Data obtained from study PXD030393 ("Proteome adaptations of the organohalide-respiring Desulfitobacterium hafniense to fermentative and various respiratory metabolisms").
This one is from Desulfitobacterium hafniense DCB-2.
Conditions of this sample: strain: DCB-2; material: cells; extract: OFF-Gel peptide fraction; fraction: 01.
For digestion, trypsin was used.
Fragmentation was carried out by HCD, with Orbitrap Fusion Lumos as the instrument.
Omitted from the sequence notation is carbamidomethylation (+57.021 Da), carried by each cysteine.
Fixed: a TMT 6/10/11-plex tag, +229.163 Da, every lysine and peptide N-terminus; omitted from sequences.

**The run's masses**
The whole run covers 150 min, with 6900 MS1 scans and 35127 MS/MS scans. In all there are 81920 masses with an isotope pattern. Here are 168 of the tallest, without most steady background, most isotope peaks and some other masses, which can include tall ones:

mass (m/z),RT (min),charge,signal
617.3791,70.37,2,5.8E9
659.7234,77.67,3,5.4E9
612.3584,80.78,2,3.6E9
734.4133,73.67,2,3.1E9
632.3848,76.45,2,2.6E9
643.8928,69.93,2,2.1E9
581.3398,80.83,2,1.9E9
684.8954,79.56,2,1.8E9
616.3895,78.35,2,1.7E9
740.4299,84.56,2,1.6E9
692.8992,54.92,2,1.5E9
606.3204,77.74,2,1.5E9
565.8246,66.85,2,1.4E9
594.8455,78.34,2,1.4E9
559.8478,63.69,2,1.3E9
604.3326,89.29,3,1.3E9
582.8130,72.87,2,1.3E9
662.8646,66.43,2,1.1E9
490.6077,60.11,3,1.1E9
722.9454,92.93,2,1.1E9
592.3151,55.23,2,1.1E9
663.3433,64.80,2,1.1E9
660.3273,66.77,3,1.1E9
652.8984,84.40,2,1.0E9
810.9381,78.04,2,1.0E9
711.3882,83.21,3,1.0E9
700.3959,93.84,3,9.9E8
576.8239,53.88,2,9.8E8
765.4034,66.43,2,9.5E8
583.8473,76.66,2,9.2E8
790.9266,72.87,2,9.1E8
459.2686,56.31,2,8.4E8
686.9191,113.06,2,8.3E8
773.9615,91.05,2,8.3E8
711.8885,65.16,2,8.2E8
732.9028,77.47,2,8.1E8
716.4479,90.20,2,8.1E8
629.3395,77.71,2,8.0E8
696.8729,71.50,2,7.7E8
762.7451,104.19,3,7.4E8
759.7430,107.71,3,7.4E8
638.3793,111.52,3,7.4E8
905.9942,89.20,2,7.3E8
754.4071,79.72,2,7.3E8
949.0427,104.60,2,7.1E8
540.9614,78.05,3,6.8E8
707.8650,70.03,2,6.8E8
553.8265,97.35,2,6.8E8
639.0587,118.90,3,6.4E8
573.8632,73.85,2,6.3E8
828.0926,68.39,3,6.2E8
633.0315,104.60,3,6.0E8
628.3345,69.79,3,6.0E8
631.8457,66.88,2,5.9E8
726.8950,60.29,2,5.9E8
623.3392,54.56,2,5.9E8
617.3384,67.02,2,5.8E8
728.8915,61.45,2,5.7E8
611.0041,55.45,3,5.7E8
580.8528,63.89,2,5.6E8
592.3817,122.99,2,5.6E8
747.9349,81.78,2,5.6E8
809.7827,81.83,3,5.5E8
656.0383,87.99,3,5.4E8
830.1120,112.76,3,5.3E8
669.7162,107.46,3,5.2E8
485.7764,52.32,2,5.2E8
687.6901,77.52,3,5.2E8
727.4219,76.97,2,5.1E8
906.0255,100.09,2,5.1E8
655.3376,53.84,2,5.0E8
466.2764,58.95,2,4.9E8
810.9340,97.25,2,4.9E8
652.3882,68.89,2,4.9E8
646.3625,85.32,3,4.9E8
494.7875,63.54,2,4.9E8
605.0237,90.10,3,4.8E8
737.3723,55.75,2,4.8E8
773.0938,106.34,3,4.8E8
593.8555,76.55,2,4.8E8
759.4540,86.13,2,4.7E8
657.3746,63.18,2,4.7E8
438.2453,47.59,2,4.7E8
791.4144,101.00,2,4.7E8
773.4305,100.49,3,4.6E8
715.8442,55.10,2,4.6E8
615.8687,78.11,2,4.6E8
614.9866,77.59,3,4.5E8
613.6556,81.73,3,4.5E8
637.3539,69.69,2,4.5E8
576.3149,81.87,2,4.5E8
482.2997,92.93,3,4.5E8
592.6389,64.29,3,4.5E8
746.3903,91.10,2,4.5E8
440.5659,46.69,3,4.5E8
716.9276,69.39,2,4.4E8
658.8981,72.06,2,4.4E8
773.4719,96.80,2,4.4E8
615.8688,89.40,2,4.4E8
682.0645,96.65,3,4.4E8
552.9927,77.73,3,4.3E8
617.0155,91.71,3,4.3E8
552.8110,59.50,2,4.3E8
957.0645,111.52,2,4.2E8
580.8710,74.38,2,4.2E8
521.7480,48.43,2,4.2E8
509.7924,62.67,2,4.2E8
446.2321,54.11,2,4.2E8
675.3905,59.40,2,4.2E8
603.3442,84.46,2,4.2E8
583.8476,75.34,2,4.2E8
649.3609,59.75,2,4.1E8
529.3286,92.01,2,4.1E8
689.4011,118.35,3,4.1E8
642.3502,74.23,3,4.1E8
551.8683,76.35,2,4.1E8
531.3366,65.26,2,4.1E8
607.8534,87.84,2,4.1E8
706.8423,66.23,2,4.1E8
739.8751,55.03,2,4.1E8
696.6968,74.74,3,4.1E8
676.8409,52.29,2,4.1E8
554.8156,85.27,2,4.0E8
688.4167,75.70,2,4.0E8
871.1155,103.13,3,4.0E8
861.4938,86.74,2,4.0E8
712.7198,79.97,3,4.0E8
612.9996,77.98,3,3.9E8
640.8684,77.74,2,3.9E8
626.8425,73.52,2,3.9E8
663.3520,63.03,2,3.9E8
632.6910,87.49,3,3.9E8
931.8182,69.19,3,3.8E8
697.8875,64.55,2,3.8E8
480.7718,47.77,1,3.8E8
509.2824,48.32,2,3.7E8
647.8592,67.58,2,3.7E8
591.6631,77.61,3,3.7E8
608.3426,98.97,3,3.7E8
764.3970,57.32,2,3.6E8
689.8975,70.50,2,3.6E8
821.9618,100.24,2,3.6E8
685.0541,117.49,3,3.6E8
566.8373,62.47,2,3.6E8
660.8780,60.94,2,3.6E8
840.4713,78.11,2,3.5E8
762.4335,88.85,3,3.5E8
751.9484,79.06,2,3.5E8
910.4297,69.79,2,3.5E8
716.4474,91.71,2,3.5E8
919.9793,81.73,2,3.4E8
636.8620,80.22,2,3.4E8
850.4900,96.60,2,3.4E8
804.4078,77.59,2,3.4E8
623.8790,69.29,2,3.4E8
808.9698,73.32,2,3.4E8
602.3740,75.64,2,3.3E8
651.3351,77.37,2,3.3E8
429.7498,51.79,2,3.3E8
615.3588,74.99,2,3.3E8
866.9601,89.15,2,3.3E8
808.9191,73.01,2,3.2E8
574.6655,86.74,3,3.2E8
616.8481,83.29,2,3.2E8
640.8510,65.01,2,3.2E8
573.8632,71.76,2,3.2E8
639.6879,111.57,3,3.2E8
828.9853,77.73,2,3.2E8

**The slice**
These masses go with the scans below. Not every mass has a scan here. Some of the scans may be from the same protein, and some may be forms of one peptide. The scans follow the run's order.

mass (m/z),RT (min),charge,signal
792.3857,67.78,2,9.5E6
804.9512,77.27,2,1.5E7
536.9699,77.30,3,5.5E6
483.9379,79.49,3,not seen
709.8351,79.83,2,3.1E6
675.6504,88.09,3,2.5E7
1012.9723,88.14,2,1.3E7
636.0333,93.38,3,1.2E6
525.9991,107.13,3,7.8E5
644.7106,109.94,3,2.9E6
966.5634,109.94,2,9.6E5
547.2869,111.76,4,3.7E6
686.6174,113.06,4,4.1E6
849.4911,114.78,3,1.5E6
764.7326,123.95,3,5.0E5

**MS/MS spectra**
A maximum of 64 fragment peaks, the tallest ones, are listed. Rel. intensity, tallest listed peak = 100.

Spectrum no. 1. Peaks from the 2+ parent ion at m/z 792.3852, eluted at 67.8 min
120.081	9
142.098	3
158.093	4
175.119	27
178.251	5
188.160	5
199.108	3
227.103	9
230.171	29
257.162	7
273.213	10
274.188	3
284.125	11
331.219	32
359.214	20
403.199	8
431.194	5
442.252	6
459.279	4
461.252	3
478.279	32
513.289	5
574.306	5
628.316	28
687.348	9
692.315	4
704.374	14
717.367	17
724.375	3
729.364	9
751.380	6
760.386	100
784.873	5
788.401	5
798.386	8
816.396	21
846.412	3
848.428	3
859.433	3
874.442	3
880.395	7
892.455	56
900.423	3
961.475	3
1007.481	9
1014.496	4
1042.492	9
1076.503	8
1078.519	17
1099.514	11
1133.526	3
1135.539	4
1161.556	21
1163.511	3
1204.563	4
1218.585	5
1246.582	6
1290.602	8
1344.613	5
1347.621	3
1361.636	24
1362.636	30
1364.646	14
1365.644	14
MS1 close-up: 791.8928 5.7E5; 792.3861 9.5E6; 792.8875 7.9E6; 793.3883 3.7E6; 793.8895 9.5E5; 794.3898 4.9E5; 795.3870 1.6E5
First choice: EM[Oxidation]ADTSPEGFVR (very high)
Fragment matches: 760.386 precursor-CH4SO(2+) | 892.455 y_8 | 331.219 a_1 | 478.279 y_4 | 230.171 tag ion | 628.316 b_4-CH4SO | 175.119 y_1 | 1161.556 y_11-CH4SO | 816.396 b_6-CH4SO | 359.214 b_1 | 1078.519 y_10 | 704.374 y_6 | 284.125 internal PEG | 1099.514 b_9-CH4SO | 729.364 b_5-CH4SO | 1007.481 y_9 | 687.348 y_6-NH3 | 120.081 imm(F) | 1042.492 b_8-CH4SO | 880.395 b_6 | 257.162 y_2-NH3 | 442.252 b_2-CH4SO | 1246.582 b_10-CH4SO | 431.194 internal PEGF | 513.289 b_3-CH4SO | 158.093 y_1-NH3 | 692.315 b_4 | 274.188 y_2 | 461.252 y_4-NH3 | 1163.511 b_9 | 874.442 y_8-H2O

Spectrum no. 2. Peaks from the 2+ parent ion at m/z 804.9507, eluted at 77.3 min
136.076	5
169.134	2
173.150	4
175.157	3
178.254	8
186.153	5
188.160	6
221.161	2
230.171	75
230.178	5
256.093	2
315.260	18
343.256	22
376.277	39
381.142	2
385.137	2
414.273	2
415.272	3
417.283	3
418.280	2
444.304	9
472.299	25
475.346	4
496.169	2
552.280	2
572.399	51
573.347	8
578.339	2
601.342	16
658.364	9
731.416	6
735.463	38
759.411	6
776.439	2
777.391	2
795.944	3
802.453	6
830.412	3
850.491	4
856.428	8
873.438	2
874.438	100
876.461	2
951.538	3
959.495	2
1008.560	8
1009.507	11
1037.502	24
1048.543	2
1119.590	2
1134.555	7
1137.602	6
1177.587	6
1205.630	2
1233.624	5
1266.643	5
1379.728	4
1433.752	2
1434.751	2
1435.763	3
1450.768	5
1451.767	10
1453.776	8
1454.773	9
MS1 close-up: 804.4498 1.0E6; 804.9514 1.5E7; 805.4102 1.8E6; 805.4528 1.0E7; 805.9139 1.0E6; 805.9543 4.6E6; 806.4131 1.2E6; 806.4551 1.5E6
First choice: LEEGTDYPVK (very high)
Fragment matches: 874.438 b_6 | 230.171 tag ion | 572.399 y_3 | 376.277 y_1 | 735.463 y_4 | 472.299 b_2 | 1037.502 b_7 | 343.256 b_1 | 315.260 a_1 | 601.342 b_3 | 1009.507 a_7 | 658.364 b_4 | 444.304 a_2 | 856.428 b_6-H2O | 1008.560 y_7 | 573.347 a_3 | 1134.555 b_8 | 731.416 a_5 | 759.411 b_5 | 1137.602 y_8 | 1266.643 y_9 | 1233.624 b_9 | 136.076 imm(Y) | 475.346 y_2 | 850.491 y_5 | 795.944 precursor-H2O(2+) | 951.538 y_6 | 1205.630 a_9 | 1119.590 y_8-H2O

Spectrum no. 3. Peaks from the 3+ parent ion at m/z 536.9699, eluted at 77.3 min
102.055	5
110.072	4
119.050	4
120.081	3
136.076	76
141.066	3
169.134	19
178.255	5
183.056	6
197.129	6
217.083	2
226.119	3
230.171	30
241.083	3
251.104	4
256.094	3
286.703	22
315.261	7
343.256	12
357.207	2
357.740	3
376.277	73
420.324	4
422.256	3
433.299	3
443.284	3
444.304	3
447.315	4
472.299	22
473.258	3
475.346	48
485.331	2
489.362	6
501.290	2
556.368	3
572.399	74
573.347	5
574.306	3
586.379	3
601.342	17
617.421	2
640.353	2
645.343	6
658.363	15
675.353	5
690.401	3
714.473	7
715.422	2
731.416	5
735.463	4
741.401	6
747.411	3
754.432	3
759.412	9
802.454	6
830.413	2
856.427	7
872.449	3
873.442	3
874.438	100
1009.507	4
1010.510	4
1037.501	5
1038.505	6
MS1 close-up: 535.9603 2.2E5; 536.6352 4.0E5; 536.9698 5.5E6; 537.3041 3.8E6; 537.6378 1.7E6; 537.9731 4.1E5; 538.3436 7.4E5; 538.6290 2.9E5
The same neutral mass as scan 2, in a different charge state and at about the same time. The peaks in common include scan 2's b_4, b_5, b_6, b_7, y_1, y_2, y_3 and y_4.
First choice: LEEGTDYPVK (very high)
Fragment matches: 874.438 b_6 | 136.076 imm(Y) | 572.399 y_3 | 376.277 y_1 | 475.346 y_2 | 230.171 tag ion | 286.703 y_3(2+) | 472.299 b_2 | 169.134 internal PV-CO | 601.342 b_3 | 658.363 b_4 | 343.256 b_1 | 759.412 b_5 | 856.427 b_6-H2O | 315.261 a_1 | 741.401 b_5-H2O | 197.129 internal PV | 1038.505 b_7 iso1 | 731.416 a_5 | 1037.501 b_7 | 102.055 imm(E) | 573.347 a_3 | 1010.510 a_7 iso1 | 1009.507 a_7 | 735.463 y_4 | 444.304 a_2 | 640.353 b_4-H2O | 217.083 internal TD

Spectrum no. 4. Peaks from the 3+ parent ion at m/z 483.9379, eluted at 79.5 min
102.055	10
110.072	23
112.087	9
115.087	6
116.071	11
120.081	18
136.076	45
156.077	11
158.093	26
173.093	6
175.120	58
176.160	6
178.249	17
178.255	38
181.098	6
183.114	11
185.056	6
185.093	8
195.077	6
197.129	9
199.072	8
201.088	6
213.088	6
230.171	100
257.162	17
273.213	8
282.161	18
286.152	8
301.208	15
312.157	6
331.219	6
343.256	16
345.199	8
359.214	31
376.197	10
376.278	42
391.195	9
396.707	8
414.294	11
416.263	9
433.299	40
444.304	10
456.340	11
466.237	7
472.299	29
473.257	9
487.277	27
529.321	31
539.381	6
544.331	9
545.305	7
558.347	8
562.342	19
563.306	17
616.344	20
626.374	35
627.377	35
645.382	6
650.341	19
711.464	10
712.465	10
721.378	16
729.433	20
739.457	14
First choice: AADYAIAEIQR (very high)
Fragment matches: 230.171 tag ion | 175.120 y_1 | 136.076 imm(Y) | 487.277 b_3 | 158.093 y_1-NH3 | 729.433 y_6 | 616.344 y_5 | 650.341 b_4 | 721.378 b_5 | 301.208 b_1 | 102.055 imm(E) | 473.257 y_8-H2O(2+) | 112.087 imm(R-NH3) | 416.263 y_3 | 286.152 y_2-NH3 | 273.213 a_1 | 545.305 y_4

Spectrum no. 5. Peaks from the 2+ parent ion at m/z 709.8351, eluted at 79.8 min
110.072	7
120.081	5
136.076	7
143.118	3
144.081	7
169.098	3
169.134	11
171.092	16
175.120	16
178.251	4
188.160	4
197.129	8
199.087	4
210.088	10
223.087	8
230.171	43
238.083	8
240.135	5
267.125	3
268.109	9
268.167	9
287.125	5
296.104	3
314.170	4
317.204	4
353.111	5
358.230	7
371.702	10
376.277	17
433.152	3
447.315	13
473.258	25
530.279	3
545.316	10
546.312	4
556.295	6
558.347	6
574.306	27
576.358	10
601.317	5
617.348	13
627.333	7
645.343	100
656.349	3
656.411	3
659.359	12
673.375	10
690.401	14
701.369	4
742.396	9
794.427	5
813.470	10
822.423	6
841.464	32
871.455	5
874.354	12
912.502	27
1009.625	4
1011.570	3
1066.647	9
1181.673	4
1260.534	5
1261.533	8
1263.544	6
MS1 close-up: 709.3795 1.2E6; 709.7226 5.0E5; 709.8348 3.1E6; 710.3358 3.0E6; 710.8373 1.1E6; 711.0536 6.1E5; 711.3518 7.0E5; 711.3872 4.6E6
First choice: SLDNYFCDR (moderate)
Fragment matches: 230.171 tag ion | 175.120 y_1 | 874.354 y_6 | 659.359 b_4 | 545.316 b_3 | 136.076 imm(Y) | 822.423 b_5 | 794.427 a_5 | 120.081 imm(F) | 317.204 b_1 | 433.152 y_3-NH3

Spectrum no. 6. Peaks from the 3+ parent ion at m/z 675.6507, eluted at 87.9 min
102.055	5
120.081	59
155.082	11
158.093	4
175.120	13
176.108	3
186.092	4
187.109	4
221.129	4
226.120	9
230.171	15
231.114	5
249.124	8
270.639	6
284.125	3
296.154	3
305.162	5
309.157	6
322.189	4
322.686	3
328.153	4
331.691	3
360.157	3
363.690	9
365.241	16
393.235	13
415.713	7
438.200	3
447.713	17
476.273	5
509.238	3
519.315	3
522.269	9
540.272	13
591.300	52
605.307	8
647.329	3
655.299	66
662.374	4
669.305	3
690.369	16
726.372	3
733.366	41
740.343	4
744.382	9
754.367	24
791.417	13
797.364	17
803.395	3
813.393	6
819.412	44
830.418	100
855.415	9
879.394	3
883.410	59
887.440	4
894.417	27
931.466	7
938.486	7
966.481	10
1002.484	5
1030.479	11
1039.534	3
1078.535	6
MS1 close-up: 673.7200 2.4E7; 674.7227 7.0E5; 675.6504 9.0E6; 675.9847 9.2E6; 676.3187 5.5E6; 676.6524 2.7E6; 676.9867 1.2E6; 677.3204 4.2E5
First choice: YM[Oxidation]DVEFTPGAM[Oxidation]EAFR (very high)
Fragment matches: 830.418 y_8-CH4SO | 655.299 b_3 | 883.410 b_5 | 120.081 imm(F) | 591.300 b_3-CH4SO | 819.412 b_5-CH4SO | 733.366 y_7-CH4SO | 894.417 y_8 | 754.367 b_4 | 797.364 y_7 | 447.713 y_8(2+) | 365.241 a_1 | 690.369 b_4-CH4SO | 230.171 tag ion | 393.235 b_1 | 175.120 y_1 | 540.272 b_2 | 1030.479 b_6 | 155.082 internal PG | 966.481 b_6-CH4SO | 855.415 a_5 | 522.269 y_4 | 226.120 internal PGA | 605.307 y_5-CH4SO | 249.124 internal FT | 931.466 y_9-CH4SO | 415.713 y_8-CH4SO(2+) | 1078.535 y_10-CH4SO | 1002.484 a_6 | 231.114 internal FT-H2O | 305.162 y_2-NH3 | 476.273 b_2-CH4SO | 102.055 imm(E) | 740.343 y_6 | 322.189 y_2 | 221.129 internal FT-CO | 158.093 y_1-NH3 | 669.305 y_5 | 726.372 a_4

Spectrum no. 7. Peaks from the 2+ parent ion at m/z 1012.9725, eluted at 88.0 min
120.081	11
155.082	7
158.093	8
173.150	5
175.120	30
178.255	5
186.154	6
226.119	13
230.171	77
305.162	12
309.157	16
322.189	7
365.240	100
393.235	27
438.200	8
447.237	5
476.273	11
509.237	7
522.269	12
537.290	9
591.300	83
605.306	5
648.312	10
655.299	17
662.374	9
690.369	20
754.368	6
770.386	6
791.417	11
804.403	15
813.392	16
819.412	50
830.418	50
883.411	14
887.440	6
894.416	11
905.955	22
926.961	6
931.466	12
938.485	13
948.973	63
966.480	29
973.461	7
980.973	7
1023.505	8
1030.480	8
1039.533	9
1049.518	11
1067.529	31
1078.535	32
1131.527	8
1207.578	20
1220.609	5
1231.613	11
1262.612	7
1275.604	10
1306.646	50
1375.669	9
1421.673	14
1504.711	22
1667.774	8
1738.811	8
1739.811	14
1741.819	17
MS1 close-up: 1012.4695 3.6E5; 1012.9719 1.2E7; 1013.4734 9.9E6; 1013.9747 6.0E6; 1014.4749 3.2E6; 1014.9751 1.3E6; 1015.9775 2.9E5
The same neutral mass as scan 6, at another charge and at about the same time. The peaks in common include scan 6's b_3, b_4, b_5, b_6, y_1, y_2, y_4 and y_8.
First choice: YM[Oxidation]DVEFTPGAM[Oxidation]EAFR (very high)
Fragment matches: 365.240 a_1 | 591.300 b_3-CH4SO | 230.171 tag ion | 819.412 b_5-CH4SO | 830.418 y_8-CH4SO | 1306.646 y_12-CH4SO | 1078.535 y_10-CH4SO | 1067.529 b_7-CH4SO | 175.120 y_1 | 966.480 b_6-CH4SO | 393.235 b_1 | 690.369 b_4-CH4SO | 1207.578 y_11-CH4SO | 655.299 b_3 | 883.411 b_5 | 1421.673 y_13-CH4SO | 226.119 internal PGA | 522.269 y_4 | 305.162 y_2-NH3 | 931.466 y_9-CH4SO | 120.081 imm(F) | 476.273 b_2-CH4SO | 894.416 y_8 | 1131.527 b_7 | 158.093 y_1-NH3 | 1030.480 b_6 | 322.189 y_2 | 980.973 precursor-CH4SO(2+) | 754.368 b_4 | 605.306 y_5-CH4SO

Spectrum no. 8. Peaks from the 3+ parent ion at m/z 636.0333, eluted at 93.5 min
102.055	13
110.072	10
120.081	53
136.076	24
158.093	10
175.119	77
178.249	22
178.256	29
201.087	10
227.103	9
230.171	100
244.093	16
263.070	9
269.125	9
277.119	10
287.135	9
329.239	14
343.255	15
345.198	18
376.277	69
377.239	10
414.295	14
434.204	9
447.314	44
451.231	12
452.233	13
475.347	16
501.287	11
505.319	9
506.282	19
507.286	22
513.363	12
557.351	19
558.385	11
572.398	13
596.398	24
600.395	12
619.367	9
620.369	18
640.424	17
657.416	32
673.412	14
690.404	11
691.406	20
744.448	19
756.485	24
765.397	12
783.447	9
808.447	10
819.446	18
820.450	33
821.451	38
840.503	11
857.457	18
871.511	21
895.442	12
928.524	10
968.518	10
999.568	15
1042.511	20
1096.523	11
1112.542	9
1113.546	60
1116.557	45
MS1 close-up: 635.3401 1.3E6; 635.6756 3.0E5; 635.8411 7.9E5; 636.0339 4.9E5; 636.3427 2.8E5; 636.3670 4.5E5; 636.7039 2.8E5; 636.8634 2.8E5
First choice: ALVSGVDQVADM[Oxidation]VK (very high)
Fragment matches: 230.171 tag ion | 376.277 y_1 | 657.416 b_5 | 756.485 b_6 | 871.511 b_7 | 744.448 y_5-CH4SO | 475.347 y_2 | 999.568 b_8 | 414.295 b_2 | 673.412 y_4-CH4SO | 572.398 a_4 | 513.363 b_3 | 600.395 b_4 | 558.385 y_3-CH4SO | 808.447 y_5

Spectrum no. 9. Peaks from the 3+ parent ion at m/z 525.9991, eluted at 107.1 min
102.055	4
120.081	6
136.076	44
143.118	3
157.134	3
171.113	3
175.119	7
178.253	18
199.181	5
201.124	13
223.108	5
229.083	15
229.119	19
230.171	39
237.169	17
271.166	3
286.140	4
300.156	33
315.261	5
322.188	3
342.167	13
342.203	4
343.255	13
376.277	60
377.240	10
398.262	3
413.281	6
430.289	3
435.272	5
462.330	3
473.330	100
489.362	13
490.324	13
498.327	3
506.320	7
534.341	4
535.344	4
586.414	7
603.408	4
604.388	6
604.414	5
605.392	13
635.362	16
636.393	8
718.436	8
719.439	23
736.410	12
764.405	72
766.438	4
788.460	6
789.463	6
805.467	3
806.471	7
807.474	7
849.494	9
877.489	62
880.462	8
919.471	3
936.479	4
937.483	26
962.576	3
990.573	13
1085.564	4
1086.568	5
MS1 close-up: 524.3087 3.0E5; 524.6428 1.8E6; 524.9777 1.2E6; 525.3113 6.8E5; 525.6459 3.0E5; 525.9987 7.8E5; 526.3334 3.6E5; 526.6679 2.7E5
First choice: IYEELIIPK (very high)
Fragment matches: 473.330 y_2 | 764.405 b_4 | 877.489 b_5 | 376.277 y_1 | 136.076 imm(Y) | 230.171 tag ion | 237.169 y_2(2+) | 635.362 b_3 | 990.573 b_6 | 343.255 b_1 | 736.410 a_4 | 849.494 a_5 | 586.414 y_3 | 506.320 b_2 | 315.261 a_1 | 102.055 imm(E) | 962.576 a_6
Looks chimeric with: FLLDSYDIK (3+, m/z 524.64): 489.362 y_2 | 490.324 b_2 | 603.408 b_3 | 604.388 y_3 | 718.436 b_4 | 805.467 b_5

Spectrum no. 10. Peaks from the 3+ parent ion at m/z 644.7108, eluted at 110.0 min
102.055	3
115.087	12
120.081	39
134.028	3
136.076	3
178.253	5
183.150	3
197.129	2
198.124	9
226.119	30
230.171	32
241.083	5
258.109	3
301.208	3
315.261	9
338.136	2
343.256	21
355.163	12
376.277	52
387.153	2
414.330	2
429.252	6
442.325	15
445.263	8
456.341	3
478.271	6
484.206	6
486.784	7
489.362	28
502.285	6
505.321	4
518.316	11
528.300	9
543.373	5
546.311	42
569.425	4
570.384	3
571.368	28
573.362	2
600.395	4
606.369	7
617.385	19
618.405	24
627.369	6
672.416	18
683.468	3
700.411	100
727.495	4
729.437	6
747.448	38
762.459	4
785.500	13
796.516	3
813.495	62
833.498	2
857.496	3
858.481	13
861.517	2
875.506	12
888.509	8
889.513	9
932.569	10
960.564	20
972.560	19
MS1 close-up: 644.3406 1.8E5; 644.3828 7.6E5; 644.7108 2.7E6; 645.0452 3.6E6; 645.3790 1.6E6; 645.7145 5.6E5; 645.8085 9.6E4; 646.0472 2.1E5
First choice: IVEELFPQEEIK (very high)
Fragment matches: 700.411 b_4 | 813.495 b_5 | 376.277 y_1 | 120.081 imm(F) | 747.448 y_4 | 230.171 tag ion | 226.119 internal PQ | 571.368 b_3 | 489.362 y_2 | 618.405 y_3 | 343.256 b_1 | 960.564 b_6 | 972.560 y_6 | 672.416 a_4 | 442.325 b_2 | 858.481 y_5-NH3 | 785.500 a_5 | 875.506 y_5 | 355.163 internal PQE | 932.569 a_6 | 315.261 a_1 | 198.124 internal PQ-CO | 486.784 y_6(2+) | 484.206 internal PQEE | 429.252 y_5-H2O(2+) | 478.271 y_6-NH3(2+) | 729.437 y_4-H2O | 543.373 a_3 | 600.395 y_3-H2O | 258.109 internal QE | 102.055 imm(E) | 857.496 y_5-H2O | 387.153 internal QEE | 414.330 a_2

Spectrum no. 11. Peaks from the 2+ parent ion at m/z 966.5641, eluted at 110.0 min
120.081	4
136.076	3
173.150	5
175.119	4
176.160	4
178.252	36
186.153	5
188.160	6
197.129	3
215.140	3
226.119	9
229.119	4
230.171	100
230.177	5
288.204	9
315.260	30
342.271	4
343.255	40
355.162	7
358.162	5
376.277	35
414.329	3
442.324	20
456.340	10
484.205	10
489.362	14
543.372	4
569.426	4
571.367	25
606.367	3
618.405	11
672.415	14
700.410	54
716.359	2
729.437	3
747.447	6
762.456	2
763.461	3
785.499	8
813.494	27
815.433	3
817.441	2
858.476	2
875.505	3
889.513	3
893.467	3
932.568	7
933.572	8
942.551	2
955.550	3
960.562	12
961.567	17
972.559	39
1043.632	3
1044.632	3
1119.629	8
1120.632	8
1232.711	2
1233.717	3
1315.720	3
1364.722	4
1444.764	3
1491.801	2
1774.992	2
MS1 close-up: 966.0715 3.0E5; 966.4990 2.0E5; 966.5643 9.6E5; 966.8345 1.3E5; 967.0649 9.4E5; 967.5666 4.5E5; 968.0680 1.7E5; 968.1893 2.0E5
Same neutral mass as scan 10, at another charge and at about the same time. Recurring here: that scan's b_5, b_6, y_1, y_2, y_3, y_4, y_5 and y_6.
First choice: IVEELFPQEEIK (very high)
Fragment matches: 230.171 tag ion | 700.410 b_4 | 343.255 b_1 | 972.559 y_6 | 376.277 y_1 | 315.260 a_1 | 813.494 b_5 | 571.367 b_3 | 442.324 b_2 | 489.362 y_2 | 672.415 a_4 | 960.562 b_6 | 618.405 y_3 | 484.205 internal PQEE | 226.119 internal PQ | 1120.632 y_7 iso1 | 785.499 a_5 | 1119.629 y_7 | 933.572 a_6 iso1 | 932.568 a_6 | 355.162 internal PQE | 747.447 y_4 | 358.162 internal VEE | 543.372 a_3 | 229.119 internal VE | 120.081 imm(F) | 1233.717 y_8 iso1 | 729.437 y_4-H2O | 414.329 a_2 | 875.505 y_5 | 858.476 y_5-NH3 | 1232.711 y_8 | 942.551 b_6-H2O

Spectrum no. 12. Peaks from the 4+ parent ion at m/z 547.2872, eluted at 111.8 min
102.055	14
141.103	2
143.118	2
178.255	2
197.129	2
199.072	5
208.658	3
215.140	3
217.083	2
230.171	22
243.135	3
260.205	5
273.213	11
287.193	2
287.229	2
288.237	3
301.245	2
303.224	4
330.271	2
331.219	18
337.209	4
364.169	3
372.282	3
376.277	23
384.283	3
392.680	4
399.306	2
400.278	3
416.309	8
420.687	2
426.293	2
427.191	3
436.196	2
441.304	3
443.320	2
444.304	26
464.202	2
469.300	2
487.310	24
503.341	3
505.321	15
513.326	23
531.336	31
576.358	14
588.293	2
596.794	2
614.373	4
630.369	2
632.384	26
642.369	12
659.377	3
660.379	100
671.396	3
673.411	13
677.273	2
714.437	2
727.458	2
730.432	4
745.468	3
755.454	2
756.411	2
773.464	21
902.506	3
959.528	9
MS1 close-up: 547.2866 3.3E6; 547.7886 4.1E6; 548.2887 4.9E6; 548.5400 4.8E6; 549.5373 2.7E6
First choice: none found

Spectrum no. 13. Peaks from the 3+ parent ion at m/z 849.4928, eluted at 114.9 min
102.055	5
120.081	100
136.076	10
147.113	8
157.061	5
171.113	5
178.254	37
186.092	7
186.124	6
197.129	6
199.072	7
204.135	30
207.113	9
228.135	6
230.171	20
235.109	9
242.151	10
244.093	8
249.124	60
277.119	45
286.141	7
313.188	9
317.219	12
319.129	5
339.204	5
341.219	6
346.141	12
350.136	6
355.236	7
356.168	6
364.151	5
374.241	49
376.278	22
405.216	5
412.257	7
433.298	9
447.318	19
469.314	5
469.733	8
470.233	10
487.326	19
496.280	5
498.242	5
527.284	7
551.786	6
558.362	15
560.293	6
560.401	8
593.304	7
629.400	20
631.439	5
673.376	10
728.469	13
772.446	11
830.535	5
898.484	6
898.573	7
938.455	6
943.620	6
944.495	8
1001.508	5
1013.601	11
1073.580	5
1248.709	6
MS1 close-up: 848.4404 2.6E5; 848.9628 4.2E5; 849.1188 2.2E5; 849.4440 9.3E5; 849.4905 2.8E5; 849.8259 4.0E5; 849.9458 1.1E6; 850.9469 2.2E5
First choice: TNDLVGDGTTTSIVLAQALAK (high)
Fragment matches: 376.278 y_1 | 230.171 tag ion | 447.318 y_2 | 772.446 b_5 | 673.376 b_4 | 944.495 b_7 | 560.401 y_3 | 560.293 b_3 | 943.620 y_7 | 631.439 y_4 | 830.535 y_6 | 1001.508 b_8

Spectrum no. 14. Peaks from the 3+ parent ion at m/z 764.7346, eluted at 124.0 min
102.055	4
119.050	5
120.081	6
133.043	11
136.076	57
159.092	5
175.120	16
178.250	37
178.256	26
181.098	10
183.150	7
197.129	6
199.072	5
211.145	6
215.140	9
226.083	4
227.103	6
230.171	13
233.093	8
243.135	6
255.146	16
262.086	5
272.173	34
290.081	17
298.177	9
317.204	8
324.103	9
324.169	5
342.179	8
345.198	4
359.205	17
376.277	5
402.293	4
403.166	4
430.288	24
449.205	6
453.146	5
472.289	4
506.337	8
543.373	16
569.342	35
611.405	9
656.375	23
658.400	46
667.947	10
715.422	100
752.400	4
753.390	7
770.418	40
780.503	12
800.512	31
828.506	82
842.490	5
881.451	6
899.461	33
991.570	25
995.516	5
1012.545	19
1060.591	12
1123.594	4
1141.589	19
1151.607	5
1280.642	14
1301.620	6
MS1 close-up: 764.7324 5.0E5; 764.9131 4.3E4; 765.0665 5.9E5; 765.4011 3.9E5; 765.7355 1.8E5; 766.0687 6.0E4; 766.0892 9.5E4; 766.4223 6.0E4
First choice: SILDGIYCELENSPLSPR (very high)
Fragment matches: 715.422 b_5 | 828.506 b_6 | 136.076 imm(Y) | 658.400 b_4 | 770.418 y_7 | 569.342 y_5 | 272.173 y_2 | 899.461 y_8 | 800.512 a_6 | 991.570 b_7 | 430.288 b_2 | 656.375 y_6 | 1141.589 y_10 | 1012.545 y_9 | 359.205 y_3 | 290.081 internal CE | 175.120 y_1 | 255.146 y_2-NH3 | 543.373 b_3 | 1280.642 b_9 | 230.171 tag ion | 133.043 imm(C(cam)) | 215.140 internal EL-CO | 298.177 internal SPL | 324.103 internal YC | 342.179 y_3-NH3 | 317.204 b_1 | 753.390 y_7-NH3 | 183.150 internal PL-CO | 449.205 internal DGIY | 1301.620 y_11 | 211.145 internal PL | 881.451 y_8-H2O | 243.135 internal EL | 1151.607 b_8 | 262.086 internal CE-CO | 453.146 internal YCE | 995.516 y_9-NH3 | 472.289 y_4 | 403.166 internal CEL | 402.293 a_2 | 102.055 imm(E)

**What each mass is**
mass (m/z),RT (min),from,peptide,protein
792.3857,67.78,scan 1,EM[Oxidation]ADTSPEGFVR,Riboflavin biosynthesis protein (B8FR02)
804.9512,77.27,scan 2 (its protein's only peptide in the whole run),LEEGTDYPVK,C_GCAxxG_C_C family protein (B8G0A5) (rests on one peptide)
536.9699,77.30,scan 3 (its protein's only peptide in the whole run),LEEGTDYPVK,C_GCAxxG_C_C family protein (B8G0A5) (rests on one peptide)
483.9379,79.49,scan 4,AADYAIAEIQR,60 kDa chaperonin (B8FW13)
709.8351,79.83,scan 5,SLDNYFCDR (uncertain),"Phosphoribulokinase/uridine kinase (B8G016), if the peptide is right"
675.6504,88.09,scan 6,YM[Oxidation]DVEFTPGAM[Oxidation]EAFR,D-lactate dehydrogenase (Cytochrome) (B8FVI5)
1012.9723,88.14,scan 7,YM[Oxidation]DVEFTPGAM[Oxidation]EAFR,D-lactate dehydrogenase (Cytochrome) (B8FVI5)
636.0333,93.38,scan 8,ALVSGVDQVADM[Oxidation]VK,60 kDa chaperonin (B8FW13)
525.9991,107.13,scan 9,IYEELIIPK,Riboflavin biosynthesis protein (B8FR02)
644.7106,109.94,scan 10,IVEELFPQEEIK,Phosphoribulokinase/uridine kinase (B8G016)
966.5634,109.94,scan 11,IVEELFPQEEIK,Phosphoribulokinase/uridine kinase (B8G016)
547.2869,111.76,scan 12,unknown,-
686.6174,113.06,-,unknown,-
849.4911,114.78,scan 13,TNDLVGDGTTTSIVLAQALAK,60 kDa chaperonin (B8FW13)
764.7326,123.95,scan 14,SILDGIYCELENSPLSPR,Phosphoribulokinase/uridine kinase (B8G016)

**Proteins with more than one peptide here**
- Scans 1 and 9: 2 peptides of Riboflavin biosynthesis protein (Dhaf_3672, B8FR02). These scans cover residues 95-106 and 210-218 of its 318 residues.
- Scans 4, 8 and 13: 3 peptides of 60 kDa chaperonin (Dhaf_0735, B8FW13). These scans cover residues 6-19, 72-92 and 114-124 of its 515 residues.
- Scans 10, 11 and 14: 2 peptides of Phosphoribulokinase/uridine kinase (Dhaf_3054, B8G016). These scans cover residues 22-33 and 37-54 of its 462 residues. Scan 5 may belong here too.